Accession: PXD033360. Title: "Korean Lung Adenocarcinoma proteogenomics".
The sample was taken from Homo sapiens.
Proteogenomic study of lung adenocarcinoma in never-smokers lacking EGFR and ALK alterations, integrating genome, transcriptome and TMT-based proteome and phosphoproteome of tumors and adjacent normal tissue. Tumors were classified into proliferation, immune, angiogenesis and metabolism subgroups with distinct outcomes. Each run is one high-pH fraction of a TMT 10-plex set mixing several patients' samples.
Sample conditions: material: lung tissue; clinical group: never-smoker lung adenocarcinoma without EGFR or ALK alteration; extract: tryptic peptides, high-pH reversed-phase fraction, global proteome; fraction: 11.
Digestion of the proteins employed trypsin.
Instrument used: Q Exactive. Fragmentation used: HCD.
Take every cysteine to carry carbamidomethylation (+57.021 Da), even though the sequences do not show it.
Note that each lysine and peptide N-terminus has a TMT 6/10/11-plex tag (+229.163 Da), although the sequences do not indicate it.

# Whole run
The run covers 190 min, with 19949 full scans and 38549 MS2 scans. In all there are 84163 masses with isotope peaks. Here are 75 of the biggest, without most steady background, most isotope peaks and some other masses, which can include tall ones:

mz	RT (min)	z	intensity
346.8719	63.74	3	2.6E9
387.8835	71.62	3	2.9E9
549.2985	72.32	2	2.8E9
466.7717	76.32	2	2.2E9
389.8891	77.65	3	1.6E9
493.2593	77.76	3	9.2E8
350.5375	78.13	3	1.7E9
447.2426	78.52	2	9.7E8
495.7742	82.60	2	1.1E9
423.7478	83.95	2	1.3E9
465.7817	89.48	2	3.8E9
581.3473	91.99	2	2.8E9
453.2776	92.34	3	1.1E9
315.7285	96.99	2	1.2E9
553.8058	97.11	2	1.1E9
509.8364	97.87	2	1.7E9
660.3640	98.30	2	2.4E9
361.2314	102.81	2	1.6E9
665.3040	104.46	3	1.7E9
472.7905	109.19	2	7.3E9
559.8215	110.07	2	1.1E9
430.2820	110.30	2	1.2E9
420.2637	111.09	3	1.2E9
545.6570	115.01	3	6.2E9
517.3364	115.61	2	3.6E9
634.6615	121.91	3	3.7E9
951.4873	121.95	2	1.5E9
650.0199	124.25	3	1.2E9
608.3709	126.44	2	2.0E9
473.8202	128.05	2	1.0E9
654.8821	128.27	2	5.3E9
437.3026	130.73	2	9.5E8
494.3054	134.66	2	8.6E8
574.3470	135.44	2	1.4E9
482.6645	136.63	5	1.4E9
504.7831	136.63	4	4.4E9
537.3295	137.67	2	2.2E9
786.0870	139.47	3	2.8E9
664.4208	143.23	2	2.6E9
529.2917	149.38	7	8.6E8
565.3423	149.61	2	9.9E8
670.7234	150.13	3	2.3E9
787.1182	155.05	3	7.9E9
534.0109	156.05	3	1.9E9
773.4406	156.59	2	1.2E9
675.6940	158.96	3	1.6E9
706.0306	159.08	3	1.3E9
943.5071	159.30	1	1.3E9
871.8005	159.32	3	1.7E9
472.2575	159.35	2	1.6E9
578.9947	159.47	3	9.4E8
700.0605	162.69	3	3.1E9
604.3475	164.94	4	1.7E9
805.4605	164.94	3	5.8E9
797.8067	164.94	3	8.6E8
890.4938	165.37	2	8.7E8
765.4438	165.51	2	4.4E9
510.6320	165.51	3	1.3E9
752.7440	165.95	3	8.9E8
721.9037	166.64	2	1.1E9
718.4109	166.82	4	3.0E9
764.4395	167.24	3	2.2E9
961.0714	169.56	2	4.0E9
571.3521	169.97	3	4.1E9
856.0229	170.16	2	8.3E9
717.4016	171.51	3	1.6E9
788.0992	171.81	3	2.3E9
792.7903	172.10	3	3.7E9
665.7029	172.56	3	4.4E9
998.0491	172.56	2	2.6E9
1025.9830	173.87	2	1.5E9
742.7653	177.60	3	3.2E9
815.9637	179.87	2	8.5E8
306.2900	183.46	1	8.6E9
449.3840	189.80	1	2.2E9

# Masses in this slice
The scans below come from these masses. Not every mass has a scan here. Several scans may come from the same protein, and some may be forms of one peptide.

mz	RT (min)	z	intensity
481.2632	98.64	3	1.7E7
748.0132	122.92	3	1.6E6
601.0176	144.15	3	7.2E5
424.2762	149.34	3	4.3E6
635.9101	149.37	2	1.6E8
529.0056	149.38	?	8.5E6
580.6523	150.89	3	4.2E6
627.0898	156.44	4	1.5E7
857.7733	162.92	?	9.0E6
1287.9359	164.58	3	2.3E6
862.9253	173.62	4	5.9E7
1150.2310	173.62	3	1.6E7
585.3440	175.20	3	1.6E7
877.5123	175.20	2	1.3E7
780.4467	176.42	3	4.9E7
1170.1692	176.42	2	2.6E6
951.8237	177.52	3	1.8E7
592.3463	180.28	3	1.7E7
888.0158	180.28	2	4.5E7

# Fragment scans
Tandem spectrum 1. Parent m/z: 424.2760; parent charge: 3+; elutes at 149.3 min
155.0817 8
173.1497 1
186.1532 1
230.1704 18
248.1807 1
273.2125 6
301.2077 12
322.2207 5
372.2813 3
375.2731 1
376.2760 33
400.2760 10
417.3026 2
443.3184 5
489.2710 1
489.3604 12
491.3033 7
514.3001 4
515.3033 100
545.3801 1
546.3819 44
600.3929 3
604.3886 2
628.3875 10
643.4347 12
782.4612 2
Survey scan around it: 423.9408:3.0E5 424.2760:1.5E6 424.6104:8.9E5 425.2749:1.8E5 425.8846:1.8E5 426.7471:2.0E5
Peak identities:
376.2760: y1
489.3604: y2
546.3819: y3
643.4347: y4
322.2207: y4²⁺
301.2077: b1
400.2760: b2
515.3033: b3
628.3875: b4
782.4612: b6
273.2125: a1
372.2813: a2
600.3929: a4
155.0817: internal PG
230.1704: tag ion
Suggested sequence: AVDIPGLK
Posterior probability: 99%
From: Tenascin (TNC, P24821)

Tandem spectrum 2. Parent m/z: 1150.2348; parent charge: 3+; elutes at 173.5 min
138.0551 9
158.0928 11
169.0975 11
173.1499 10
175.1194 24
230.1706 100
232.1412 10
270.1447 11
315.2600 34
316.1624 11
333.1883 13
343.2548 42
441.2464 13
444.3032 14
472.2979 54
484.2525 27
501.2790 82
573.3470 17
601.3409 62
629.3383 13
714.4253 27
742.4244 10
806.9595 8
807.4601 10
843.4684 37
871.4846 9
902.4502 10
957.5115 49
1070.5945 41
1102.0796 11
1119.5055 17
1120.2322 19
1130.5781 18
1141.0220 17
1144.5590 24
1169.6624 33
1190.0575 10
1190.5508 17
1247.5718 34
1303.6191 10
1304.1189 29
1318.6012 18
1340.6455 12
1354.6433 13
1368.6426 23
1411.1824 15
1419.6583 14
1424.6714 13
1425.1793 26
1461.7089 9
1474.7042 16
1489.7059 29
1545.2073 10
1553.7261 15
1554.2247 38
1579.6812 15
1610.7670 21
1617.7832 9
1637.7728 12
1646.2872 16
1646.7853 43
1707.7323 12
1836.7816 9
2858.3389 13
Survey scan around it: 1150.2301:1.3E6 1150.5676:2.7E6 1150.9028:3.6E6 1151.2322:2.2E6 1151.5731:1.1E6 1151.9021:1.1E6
Peak identities:
175.1194: y1
232.1412: y2
333.1883: y3
501.2790: y5
629.3383: y6
742.4244: y7
902.4502: y8
1119.5055: y10
1190.5508: y11
1247.5718: y12
1318.6012: y13
1419.6583: y14
1579.6812: y15
1707.7323: y16
1836.7816: y17
1190.0575: y22²⁺
1303.6191: y24²⁺
1424.6714: y26²⁺
1553.7261: y28²⁺
343.2548: b1
472.2979: b2
601.3409: b3
714.4253: b4
843.4684: b5
957.5115: b6
1070.5945: b7
1169.6624: b8
806.9595: b12²⁺
871.4846: b13²⁺
1474.7042: b24²⁺
158.0928: y1-NH3
316.1624: y3-NH3
484.2525: y5-NH3
1545.2073: y28-NH3²⁺
315.2600: a1
444.3032: a2
573.3470: a3
1144.5590: prec-NH3³⁺
169.0975: internal PA
270.1447: internal PAT
230.1706: tag ion
807.4601: b12²⁺ M+1
1304.1189: y24²⁺ M+1
1425.1793: y26²⁺ M+1
1554.2247: y28²⁺ M+1
Suggested sequence: LEELENLVSSLREQCTAGAGCCLQPATGR
Posterior probability: 99%
From: Tenascin (TNC, P24821)

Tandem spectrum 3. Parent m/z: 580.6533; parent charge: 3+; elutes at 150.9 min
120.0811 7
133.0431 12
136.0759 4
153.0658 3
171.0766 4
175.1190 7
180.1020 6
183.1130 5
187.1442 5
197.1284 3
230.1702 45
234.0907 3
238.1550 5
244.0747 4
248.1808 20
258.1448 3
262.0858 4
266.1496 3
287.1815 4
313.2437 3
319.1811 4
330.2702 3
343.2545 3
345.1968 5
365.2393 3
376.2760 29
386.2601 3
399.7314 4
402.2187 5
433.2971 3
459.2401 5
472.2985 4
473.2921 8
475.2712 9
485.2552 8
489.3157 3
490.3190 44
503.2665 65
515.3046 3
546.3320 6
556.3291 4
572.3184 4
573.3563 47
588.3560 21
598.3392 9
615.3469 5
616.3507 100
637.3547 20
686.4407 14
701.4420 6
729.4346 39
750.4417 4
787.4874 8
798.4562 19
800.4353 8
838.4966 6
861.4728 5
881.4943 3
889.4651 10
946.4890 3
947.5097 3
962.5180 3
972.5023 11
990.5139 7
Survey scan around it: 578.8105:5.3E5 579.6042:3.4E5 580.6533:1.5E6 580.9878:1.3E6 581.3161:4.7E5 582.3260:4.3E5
Peak identities:
376.2760: y1
490.3190: y2
637.3547: y3
319.1811: y3²⁺
750.4417: y4
345.1968: b1
402.2187: b2
503.2665: b3
616.3507: b4
729.4346: b5
889.4651: b6
990.5139: b7
473.2921: y2-NH3
573.3563: y3-CH4SO
287.1815: y3-CH4SO²⁺
686.4407: y4-CH4SO
787.4874: y5-CH4SO
485.2552: b3-H2O
598.3392: b4-H2O
972.5023: b7-H2O
475.2712: a3
588.3560: a4
701.4420: a5
861.4728: a6
962.5180: a7
234.0907: internal CT-CO
244.0747: internal CT-H2O
262.0858: internal CT
133.0431: immonium C(cam)
230.1702: tag ion
Suggested sequence: DGTILCTLM[Oxidation]NK
Posterior probability: 99%
From: Calponin-2 (CNN2, Q99439)

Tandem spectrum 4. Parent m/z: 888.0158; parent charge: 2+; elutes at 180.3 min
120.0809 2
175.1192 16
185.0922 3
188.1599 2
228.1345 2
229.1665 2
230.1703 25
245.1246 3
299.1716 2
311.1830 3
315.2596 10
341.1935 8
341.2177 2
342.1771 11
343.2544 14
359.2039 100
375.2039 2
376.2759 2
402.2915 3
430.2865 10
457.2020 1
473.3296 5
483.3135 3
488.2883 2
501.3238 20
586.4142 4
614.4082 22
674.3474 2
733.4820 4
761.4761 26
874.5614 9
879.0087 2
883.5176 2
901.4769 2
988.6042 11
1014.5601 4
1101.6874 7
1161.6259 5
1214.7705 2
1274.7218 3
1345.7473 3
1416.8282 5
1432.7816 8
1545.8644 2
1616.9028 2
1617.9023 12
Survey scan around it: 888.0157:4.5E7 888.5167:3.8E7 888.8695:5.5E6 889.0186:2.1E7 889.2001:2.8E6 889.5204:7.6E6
Peak identities:
175.1192: y1
359.2039: y3
674.3474: y6
901.4769: y8
1014.5601: y9
1161.6259: y10
1274.7218: y11
1345.7473: y12
1432.7816: y13
343.2544: b1
430.2865: b2
501.3238: b3
614.4082: b4
761.4761: b5
874.5614: b6
988.6042: b7
1101.6874: b8
1214.7705: b9
1416.8282: b11
245.1246: y2-NH3
341.1935: y3-H2O
342.1771: y3-NH3
457.2020: y4-NH3
483.3135: b3-H2O
315.2596: a1
402.2915: a2
473.3296: a3
586.4142: a4
733.4820: a5
879.0087: prec-H2O²⁺
185.0922: internal PS
228.1345: internal IN
341.2177: internal INL
375.2039: internal FIN
488.2883: internal LFIN
120.0809: immonium F
230.1703: tag ion
Suggested sequence: LSALFINLISDPSR
Posterior probability: 99%
From: Serine/threonine-protein phosphatase 4 regulatory subunit 1 (PPP4R1, Q8TF05)

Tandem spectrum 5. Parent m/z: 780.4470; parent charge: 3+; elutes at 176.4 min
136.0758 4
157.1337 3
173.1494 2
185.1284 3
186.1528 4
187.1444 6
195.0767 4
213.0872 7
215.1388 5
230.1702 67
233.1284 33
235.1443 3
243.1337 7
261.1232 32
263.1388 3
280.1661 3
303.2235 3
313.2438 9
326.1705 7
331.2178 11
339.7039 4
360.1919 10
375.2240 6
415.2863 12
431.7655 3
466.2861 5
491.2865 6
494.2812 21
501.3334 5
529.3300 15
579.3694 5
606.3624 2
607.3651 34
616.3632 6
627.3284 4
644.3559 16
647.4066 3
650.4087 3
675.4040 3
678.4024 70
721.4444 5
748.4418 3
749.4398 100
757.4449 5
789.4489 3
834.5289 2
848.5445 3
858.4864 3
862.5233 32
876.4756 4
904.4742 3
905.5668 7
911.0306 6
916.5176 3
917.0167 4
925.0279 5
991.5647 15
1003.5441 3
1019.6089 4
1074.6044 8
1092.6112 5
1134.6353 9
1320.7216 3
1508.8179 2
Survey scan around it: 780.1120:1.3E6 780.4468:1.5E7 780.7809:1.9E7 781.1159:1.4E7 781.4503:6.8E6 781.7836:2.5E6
Peak identities:
491.2865: y4
848.5445: y5
905.5668: y6
1019.6089: y7
1134.6353: y8
331.2178: b1
494.2812: b2
607.3651: b3
678.4024: b4
749.4398: b5
862.5233: b6
991.5647: b7
1092.6112: b8
1320.7216: b10
925.0279: b13²⁺
1074.6044: b8-H2O
916.5176: b13-NH3²⁺
303.2235: a1
466.2861: a2
579.3694: a3
650.4087: a4
721.4444: a5
834.5289: a6
157.1337: internal LA-CO
185.1284: internal LA
187.1444: internal TL-CO
215.1388: internal TL
233.1284: internal PY-CO
235.1443: internal YV-CO
243.1337: internal LE
261.1232: internal PY
263.1388: internal YV
360.1919: internal PYV
415.2863: internal GK
529.3300: internal NGK
644.3559: internal DNGK
675.4040: internal GKPY
136.0758: immonium Y
230.1702: tag ion
917.0167: b13-NH3²⁺ M+1
Suggested sequence: TYLAALETLDNGKPYVI
Posterior probability: 99%
From: Aldehyde dehydrogenase, mitochondrial (ALDH2, P05091)

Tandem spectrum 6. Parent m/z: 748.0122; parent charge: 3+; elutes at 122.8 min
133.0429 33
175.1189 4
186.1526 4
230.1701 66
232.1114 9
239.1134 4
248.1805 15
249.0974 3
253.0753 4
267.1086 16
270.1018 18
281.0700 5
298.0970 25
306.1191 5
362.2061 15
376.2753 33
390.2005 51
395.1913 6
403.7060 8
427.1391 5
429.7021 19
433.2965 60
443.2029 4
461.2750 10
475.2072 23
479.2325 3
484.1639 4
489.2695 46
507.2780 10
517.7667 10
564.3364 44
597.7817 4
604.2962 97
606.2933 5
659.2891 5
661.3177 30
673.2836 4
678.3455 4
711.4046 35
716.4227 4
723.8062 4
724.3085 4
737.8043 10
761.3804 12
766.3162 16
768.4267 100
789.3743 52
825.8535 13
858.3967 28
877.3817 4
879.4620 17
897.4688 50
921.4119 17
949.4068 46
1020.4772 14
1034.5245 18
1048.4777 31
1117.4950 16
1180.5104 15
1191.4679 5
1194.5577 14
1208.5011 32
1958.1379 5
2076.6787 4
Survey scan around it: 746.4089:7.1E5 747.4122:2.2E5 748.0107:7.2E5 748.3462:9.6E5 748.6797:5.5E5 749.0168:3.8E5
Peak identities:
376.2753: y1
433.2965: y2
564.3364: y3
711.4046: y4
768.4267: y5
897.4688: y6
1034.5245: y7
517.7667: y7²⁺
1194.5577: y8
597.7817: y8²⁺
877.3817: y13²⁺
390.2005: b1
489.2695: b2
604.2962: b3
661.3177: b4
789.3743: b5
949.4068: b6
1048.4777: b7
1208.5011: b8
673.2836: b9²⁺
737.8043: b10²⁺
766.3162: b11²⁺
879.4620: y6-H2O
1191.4679: b8-NH3
362.2061: a1
461.2750: a2
761.3804: a5
921.4119: a6
1020.4772: a7
1180.5104: a8
239.1134: internal HE-CO
249.0974: internal HE-H2O
267.1086: internal HE
270.1018: internal CH-CO
298.0970: internal CH
427.1391: internal CHE
133.0429: immonium C(cam)
230.1701: tag ion
Suggested sequence: CVN[Deamidated]GQCVCHEGFMGK
Posterior probability: 99%
From: Tenascin (TNC, P24821)

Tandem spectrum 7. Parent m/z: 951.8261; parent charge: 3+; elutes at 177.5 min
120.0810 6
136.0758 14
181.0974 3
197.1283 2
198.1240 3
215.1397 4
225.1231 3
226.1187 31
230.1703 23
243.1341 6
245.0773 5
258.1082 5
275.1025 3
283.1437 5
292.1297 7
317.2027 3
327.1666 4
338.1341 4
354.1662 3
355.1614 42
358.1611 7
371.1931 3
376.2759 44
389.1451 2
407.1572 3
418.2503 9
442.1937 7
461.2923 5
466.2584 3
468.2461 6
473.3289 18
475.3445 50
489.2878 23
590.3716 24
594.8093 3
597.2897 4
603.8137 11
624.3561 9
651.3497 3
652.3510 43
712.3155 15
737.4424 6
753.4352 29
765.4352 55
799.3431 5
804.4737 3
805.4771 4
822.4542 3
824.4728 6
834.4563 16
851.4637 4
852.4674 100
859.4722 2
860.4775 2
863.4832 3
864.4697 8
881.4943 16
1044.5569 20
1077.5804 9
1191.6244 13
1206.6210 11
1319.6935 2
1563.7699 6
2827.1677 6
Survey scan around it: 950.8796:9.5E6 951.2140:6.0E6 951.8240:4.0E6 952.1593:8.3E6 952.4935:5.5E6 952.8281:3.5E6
Peak identities:
376.2759: y1
475.3445: y2
590.3716: y3
753.4352: y4
881.4943: y5
1044.5569: y6
1191.6244: y7
317.2027: b1
418.2503: b2
489.2878: b3
652.3510: b4
765.4352: b5
852.4674: b6
1077.5804: b8
1206.6210: b9
1563.7699: b12
863.4832: y5-H2O
864.4697: y5-NH3
834.4563: b6-H2O
461.2923: a3
624.3561: a4
737.4424: a5
824.4728: a6
198.1240: internal PQ-CO
215.1397: internal EL-CO
225.1231: internal EL-H2O
226.1187: internal PQ
243.1341: internal EL
245.0773: internal ED
258.1082: internal QE
292.1297: internal YQ
355.1614: internal PQE
358.1611: internal LED
371.1931: internal QEL
407.1572: internal QYD
442.1937: internal SPQE
468.2461: internal PQEL
597.2897: internal PQELE
712.3155: internal PQELED
120.0810: immonium F
136.0758: immonium Y
230.1703: tag ion
Suggested sequence: STAYLSPQELEDVFYQYDVK
Posterior probability: 99%
From: Mixed lineage kinase domain-like protein (MLKL, Q8NB16)

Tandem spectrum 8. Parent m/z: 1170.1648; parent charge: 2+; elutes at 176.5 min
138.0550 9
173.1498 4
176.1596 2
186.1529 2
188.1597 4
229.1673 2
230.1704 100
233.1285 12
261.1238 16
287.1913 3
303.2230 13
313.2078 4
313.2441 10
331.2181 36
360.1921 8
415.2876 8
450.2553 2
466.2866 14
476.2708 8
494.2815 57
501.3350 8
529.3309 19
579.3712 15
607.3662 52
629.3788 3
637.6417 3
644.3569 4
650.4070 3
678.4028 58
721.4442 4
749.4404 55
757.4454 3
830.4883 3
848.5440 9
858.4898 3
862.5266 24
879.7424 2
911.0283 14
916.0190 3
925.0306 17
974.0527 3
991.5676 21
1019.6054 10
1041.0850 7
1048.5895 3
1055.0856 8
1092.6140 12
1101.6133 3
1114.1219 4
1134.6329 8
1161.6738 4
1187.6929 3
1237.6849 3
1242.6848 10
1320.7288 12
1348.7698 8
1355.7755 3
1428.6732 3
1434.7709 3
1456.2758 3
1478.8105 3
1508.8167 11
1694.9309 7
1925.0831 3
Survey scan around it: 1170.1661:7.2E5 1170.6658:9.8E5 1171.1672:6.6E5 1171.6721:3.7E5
Same neutral mass as scan 5, at another charge and at about the same time. Shared peaks include that scan's b6, b7, b8, b10, b13²⁺, y5, y7 and y8.
Peak identities:
848.5440: y5
1019.6054: y7
1134.6329: y8
1348.7698: y10
331.2181: b1
494.2815: b2
607.3662: b3
678.4028: b4
749.4404: b5
862.5266: b6
991.5676: b7
1092.6140: b8
1320.7288: b10
1434.7709: b11
925.0306: b13²⁺
1055.0856: b15²⁺
476.2708: b2-H2O
1187.6929: b9-H2O
916.0190: b13-H2O²⁺
303.2230: a1
466.2866: a2
579.3712: a3
650.4070: a4
721.4442: a5
233.1285: internal PY-CO
261.1238: internal PY
360.1921: internal PYV
415.2876: internal GK
529.3309: internal NGK
644.3569: internal DNGK
230.1704: tag ion
Suggested sequence: TYLAALETLDNGKPYVI
Posterior probability: 99%
From: Aldehyde dehydrogenase, mitochondrial (ALDH2, P05091)

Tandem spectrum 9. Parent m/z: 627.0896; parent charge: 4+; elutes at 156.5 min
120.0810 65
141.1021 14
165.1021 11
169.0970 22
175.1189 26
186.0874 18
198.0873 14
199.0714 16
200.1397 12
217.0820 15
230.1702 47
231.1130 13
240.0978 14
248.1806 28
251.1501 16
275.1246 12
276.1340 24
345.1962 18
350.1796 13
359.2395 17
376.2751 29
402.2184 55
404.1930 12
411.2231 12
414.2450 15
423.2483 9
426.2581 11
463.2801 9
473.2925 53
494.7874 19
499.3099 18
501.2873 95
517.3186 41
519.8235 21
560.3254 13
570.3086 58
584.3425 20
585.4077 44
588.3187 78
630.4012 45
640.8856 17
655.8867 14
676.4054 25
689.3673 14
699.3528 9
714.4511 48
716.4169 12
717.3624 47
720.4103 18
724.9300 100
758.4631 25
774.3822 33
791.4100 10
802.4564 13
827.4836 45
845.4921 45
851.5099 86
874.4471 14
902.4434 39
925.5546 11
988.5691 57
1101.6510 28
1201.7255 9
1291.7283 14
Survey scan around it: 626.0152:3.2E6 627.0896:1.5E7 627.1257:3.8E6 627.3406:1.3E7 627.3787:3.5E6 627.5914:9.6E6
Peak identities:
175.1189: y1
359.2395: y3
585.4077: y5
714.4511: y6
851.5099: y7
426.2581: y7²⁺
988.5691: y8
494.7874: y8²⁺
1101.6510: y9
802.4564: y13²⁺
345.1962: b1
402.2184: b2
501.2873: b3
588.3187: b4
717.3624: b5
774.3822: b6
902.4434: b7
655.8867: y11-H2O²⁺
720.4103: y12-NH3²⁺
570.3086: b4-H2O
699.3528: b5-H2O
473.2925: a3
560.3254: a4
689.3673: a5
874.4471: a7
186.0874: internal GQ
199.0714: internal SE-H2O
217.0820: internal SE
251.1501: internal LH
275.1246: internal HH
276.1340: internal QF
404.1930: internal QFQ
120.0810: immonium F
230.1702: tag ion
Suggested sequence: DGVSEGQFQQVLHHELLAIR
Posterior probability: 99%
From: Protein argonaute-2 (AGO2, Q9UKV8)

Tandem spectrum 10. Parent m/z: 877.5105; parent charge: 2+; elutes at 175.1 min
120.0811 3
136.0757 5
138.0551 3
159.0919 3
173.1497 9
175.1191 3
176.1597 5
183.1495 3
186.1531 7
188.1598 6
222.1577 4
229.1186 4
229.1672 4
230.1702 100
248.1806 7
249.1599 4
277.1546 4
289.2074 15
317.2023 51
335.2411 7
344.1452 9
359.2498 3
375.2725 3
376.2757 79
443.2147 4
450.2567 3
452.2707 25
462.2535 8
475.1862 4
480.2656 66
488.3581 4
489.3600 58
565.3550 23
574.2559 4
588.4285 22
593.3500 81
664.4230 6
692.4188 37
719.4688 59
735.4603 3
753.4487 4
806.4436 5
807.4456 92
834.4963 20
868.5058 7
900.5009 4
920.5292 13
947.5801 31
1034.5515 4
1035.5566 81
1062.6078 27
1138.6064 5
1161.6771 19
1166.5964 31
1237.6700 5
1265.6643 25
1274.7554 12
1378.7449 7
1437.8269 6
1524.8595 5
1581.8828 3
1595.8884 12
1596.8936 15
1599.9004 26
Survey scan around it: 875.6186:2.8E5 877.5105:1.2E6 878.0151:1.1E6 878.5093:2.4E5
Peak identities:
376.2757: y1
489.3600: y2
588.4285: y3
719.4688: y4
834.4963: y5
947.5801: y6
1062.6078: y7
1161.6771: y8
1274.7554: y9
1437.8269: y10
317.2023: b1
480.2656: b2
593.3500: b3
692.4188: b4
807.4456: b5
920.5292: b6
1035.5566: b7
1166.5964: b8
1265.6643: b9
1378.7449: b10
359.2498: y1-NH3
462.2535: b2-H2O
289.2074: a1
452.2707: a2
565.3550: a3
664.4230: a4
1138.6064: a8
1237.6700: a9
868.5058: prec-H2O²⁺
229.1186: internal DL
249.1599: internal YL-CO
277.1546: internal YL
344.1452: internal DLD
443.2147: internal VDLD
475.1862: internal DLDM
136.0757: immonium Y
230.1702: tag ion
Suggested sequence: SYLVDLDMVLK
Posterior probability: 99%
From: Aldehyde dehydrogenase, mitochondrial (ALDH2, P05091)

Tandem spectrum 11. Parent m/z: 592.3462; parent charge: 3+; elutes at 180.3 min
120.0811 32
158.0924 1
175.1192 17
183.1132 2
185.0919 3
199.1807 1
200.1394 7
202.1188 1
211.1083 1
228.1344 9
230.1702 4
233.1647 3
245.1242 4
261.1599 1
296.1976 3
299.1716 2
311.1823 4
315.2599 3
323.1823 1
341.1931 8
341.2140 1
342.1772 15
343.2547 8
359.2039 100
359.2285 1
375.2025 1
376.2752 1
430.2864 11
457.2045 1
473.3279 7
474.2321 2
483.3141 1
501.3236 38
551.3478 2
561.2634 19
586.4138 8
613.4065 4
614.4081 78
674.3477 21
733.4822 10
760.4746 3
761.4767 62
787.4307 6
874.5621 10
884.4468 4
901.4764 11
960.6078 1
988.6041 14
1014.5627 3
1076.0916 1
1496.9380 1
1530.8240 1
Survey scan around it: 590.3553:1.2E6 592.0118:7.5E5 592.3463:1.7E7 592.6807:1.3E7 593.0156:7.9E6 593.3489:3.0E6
Same neutral mass as scan 4, at another charge and at about the same time. The peaks in common include scan 4's b5, b6, b7, y1, y3, y6, y8 and y9.
Peak identities:
175.1192: y1
359.2039: y3
474.2321: y4
561.2634: y5
674.3477: y6
787.4307: y7
901.4764: y8
1014.5627: y9
343.2547: b1
430.2864: b2
501.3236: b3
614.4081: b4
761.4767: b5
874.5621: b6
988.6041: b7
158.0924: y1-NH3
245.1242: y2-NH3
341.1931: y3-H2O
342.1772: y3-NH3
457.2045: y4-NH3
884.4468: y8-NH3
483.3141: b3-H2O
315.2599: a1
473.3279: a3
586.4138: a4
733.4822: a5
960.6078: a7
185.0919: internal PS
200.1394: internal IN-CO
228.1344: internal IN
233.1647: internal LF-CO
261.1599: internal LF
375.2025: internal FIN
120.0811: immonium F
230.1702: tag ion
Suggested sequence: LSALFINLISDPSR
Posterior probability: 99%
From: Serine/threonine-protein phosphatase 4 regulatory subunit 1 (PPP4R1, Q8TF05)

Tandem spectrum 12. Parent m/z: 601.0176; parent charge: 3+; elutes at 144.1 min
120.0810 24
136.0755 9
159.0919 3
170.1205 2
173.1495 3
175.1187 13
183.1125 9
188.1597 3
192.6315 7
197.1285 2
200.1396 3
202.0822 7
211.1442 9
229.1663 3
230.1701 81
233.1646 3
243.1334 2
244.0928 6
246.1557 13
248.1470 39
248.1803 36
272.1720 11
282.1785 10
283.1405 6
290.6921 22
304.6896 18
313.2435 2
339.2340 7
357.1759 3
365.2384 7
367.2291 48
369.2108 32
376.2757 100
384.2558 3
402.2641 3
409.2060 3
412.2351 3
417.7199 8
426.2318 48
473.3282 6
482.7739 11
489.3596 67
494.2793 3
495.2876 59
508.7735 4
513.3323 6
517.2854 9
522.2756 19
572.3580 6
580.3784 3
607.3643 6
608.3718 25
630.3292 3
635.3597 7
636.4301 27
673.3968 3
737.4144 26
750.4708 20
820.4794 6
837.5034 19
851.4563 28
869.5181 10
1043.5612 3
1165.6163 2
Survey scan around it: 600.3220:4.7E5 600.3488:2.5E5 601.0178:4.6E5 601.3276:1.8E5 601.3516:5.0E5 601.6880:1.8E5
Peak identities:
376.2757: y1
489.3596: y2
636.4301: y3
750.4708: y4
837.5034: y5
367.2291: b1
495.2876: b2
248.1470: b2²⁺
608.3718: b3
304.6896: b3²⁺
737.4144: b4
369.2108: b4²⁺
851.4563: b5
426.2318: b5²⁺
482.7739: b6²⁺
1165.6163: b8
820.4794: y5-NH3
417.7199: b5-NH3²⁺
517.2854: b7-H2O²⁺
339.2340: a1
580.3784: a3
202.0822: internal SN
243.1334: internal LE
244.0928: internal EN
357.1759: internal LEN
120.0810: immonium F
230.1701: tag ion
Suggested sequence: HQLENLSNFIK
Posterior probability: 99%
From: Calponin-2 (CNN2, Q99439)

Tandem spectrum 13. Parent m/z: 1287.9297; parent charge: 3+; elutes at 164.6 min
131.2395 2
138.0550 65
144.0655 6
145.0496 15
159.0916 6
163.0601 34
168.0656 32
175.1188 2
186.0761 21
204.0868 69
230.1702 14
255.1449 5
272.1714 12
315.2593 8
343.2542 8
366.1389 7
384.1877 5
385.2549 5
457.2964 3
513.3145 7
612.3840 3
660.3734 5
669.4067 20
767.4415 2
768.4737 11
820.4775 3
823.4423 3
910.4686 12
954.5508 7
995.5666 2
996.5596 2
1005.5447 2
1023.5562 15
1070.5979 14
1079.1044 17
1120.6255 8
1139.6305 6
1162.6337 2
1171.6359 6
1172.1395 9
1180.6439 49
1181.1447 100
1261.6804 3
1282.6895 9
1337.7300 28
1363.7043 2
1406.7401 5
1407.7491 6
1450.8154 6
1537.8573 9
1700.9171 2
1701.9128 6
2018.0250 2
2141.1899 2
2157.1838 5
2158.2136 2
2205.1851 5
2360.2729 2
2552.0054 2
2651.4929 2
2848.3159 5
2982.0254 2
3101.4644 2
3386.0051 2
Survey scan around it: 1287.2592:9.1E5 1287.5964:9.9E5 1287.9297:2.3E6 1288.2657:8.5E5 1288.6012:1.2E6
Peak identities:
175.1188: y1
272.1714: y2
385.2549: y3
513.3145: y4
612.3840: y5
669.4067: y6
768.4737: y7
954.5508: y8
1139.6305: y10
1337.7300: y12
1450.8154: y13
1537.8573: y14
1700.9171: y15
343.2542: b1
457.2964: b2
820.4775: b5
255.1449: y2-NH3
315.2593: a1
138.0550: ox HexNAc fragment
144.0655: ox HexNAc fragment
168.0656: ox HexNAc-2H2O
186.0761: ox HexNAc-H2O
204.0868: ox HexNAc
366.1389: ox HexHexNAc
1079.1044: Y0²⁺
1180.6439: Y1²⁺
2157.1838: Y0
2360.2729: Y1
384.1877: internal PTGQ
159.0916: immonium W
230.1702: tag ion
1181.1447: Y1²⁺ M+1
1701.9128: y15 M+1
Suggested sequence: LN[Glycan:HexNAc2Hex8]YSLPTGQWVGVQLPR picked at isotope +2
Posterior probability: 90%
From: Tenascin (TNC, P24821)

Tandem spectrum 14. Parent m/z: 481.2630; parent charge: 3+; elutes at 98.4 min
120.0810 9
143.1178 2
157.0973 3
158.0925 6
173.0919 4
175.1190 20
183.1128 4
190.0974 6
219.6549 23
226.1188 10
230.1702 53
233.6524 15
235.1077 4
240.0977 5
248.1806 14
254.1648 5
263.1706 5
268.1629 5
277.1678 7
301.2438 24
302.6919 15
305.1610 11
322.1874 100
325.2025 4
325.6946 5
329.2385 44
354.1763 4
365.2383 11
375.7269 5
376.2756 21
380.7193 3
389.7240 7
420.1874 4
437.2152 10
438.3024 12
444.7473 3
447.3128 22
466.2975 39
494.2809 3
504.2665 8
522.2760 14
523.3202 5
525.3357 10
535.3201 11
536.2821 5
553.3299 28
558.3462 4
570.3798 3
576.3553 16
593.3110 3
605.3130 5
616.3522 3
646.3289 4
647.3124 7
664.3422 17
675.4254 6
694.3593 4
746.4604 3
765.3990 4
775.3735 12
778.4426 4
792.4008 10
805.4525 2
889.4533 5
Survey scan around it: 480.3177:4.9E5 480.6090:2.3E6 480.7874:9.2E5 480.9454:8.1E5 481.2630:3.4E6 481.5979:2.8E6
Peak identities:
175.1190: y1
322.1874: y2
437.2152: y3
536.2821: y4
664.3422: y5
792.4008: y6
889.4533: y7
329.2385: b1
466.2975: b2
233.6524: b2²⁺
553.3299: b3
277.1678: b3²⁺
325.6946: b4²⁺
778.4426: b5
389.7240: b5²⁺
158.0925: y1-NH3
305.1610: y2-NH3
420.1874: y3-NH3
646.3289: y5-H2O
647.3124: y5-NH3
775.3735: y6-NH3
535.3201: b3-H2O
268.1629: b3-H2O²⁺
380.7193: b5-H2O²⁺
444.7473: b6-H2O²⁺
494.2809: b7-H2O²⁺
301.2438: a1
438.3024: a2
525.3357: a3
226.1188: internal PQ
354.1763: internal PQQ
120.0810: immonium F
230.1702: tag ion
Suggested sequence: VHSPQQVDFR
Posterior probability: 99%
From: Myosin light chain kinase, smooth muscle (MYLK, Q15746)

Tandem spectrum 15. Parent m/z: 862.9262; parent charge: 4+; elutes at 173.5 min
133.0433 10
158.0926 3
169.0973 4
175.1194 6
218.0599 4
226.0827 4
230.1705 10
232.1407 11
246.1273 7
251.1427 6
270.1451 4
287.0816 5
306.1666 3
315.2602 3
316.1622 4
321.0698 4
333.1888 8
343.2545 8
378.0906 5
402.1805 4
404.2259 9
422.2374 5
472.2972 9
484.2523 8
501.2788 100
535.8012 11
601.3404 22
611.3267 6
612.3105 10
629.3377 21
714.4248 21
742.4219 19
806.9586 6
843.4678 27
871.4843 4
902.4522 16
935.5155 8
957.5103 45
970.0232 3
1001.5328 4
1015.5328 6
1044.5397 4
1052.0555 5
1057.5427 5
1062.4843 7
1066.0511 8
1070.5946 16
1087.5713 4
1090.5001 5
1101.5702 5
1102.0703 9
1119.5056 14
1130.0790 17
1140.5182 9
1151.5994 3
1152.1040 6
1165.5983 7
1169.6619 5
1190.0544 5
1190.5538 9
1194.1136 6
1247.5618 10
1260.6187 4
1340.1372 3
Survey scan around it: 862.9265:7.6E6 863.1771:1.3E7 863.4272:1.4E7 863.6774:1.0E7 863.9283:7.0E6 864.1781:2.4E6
The same neutral mass as scan 2, at another charge and at about the same time. Shared peaks include that scan's y3, y5, y6, y7, y8, y10, y12 and y22²⁺.
Peak identities:
175.1194: y1
232.1407: y2
333.1888: y3
404.2259: y4
501.2788: y5
251.1427: y5²⁺
629.3377: y6
742.4219: y7
902.4522: y8
1062.4843: y9
1119.5056: y10
1247.5618: y12
1140.5182: y21²⁺
1190.0544: y22²⁺
343.2545: b1
472.2972: b2
601.3404: b3
714.4248: b4
843.4678: b5
957.5103: b6
1070.5946: b7
1169.6619: b8
806.9586: b12²⁺
871.4843: b13²⁺
935.5155: b14²⁺
1015.5328: b15²⁺
1066.0511: b16²⁺
1101.5702: b17²⁺
1130.0790: b18²⁺
1165.5983: b19²⁺
1194.1136: b20²⁺
158.0926: y1-NH3
316.1622: y3-NH3
484.2523: y5-NH3
611.3267: y6-H2O
612.3105: y6-NH3
306.1666: y6-H2O²⁺
1057.5427: b16-NH3²⁺
315.2602: a1
169.0973: internal PA
218.0599: internal GC
270.1451: internal PAT
321.0698: internal CC
378.0906: internal GCC
402.1805: internal CLQ
133.0433: immonium C(cam)
230.1705: tag ion
1102.0703: b17²⁺ M+1
1190.5538: y22²⁺ M+1
Suggested sequence: LEELENLVSSLREQCTAGAGCCLQPATGR
Posterior probability: 99%
From: Tenascin (TNC, P24821)

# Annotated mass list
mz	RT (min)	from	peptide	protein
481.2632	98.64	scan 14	VHSPQQVDFR	MYLK
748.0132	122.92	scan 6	CVN[Deamidated]GQCVCHEGFMGK	TNC
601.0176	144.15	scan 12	HQLENLSNFIK	CNN2
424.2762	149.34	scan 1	AVDIPGLK	TNC
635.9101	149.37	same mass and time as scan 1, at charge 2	AVDIPGLK	TNC
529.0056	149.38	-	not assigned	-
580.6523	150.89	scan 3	DGTILCTLM[Oxidation]NK	CNN2
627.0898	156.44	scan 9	DGVSEGQFQQVLHHELLAIR	AGO2
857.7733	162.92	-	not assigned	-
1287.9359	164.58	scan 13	LN[Glycan:HexNAc2Hex8]YSLPTGQWVGVQLPR picked at isotope +2	TNC
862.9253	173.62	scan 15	LEELENLVSSLREQCTAGAGCCLQPATGR	TNC
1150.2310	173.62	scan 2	LEELENLVSSLREQCTAGAGCCLQPATGR	TNC
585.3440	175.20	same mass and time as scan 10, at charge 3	SYLVDLDMVLK	ALDH2
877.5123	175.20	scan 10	SYLVDLDMVLK	ALDH2
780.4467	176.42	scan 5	TYLAALETLDNGKPYVI	ALDH2
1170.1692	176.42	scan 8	TYLAALETLDNGKPYVI	ALDH2
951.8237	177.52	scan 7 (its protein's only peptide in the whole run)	STAYLSPQELEDVFYQYDVK	MLKL (rests on one peptide)
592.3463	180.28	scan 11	LSALFINLISDPSR	PPP4R1
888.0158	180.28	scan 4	LSALFINLISDPSR	PPP4R1

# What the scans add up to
- Scans 1, 2, 6, 13 and 15: 4 peptides of Tenascin (TNC, P24821). These scans cover residues 126-154, 542-556, 1017-1033 and 1128-1135 of its 2201 residues.
- Scans 3 and 12: 2 peptides of Calponin-2 (CNN2, Q99439). These scans cover residues 56-66 and 83-93 of its 309 residues.
- Scans 5, 8 and 10: 2 peptides of Aldehyde dehydrogenase, mitochondrial (ALDH2, P05091). These scans cover residues 117-144 of its 517 residues.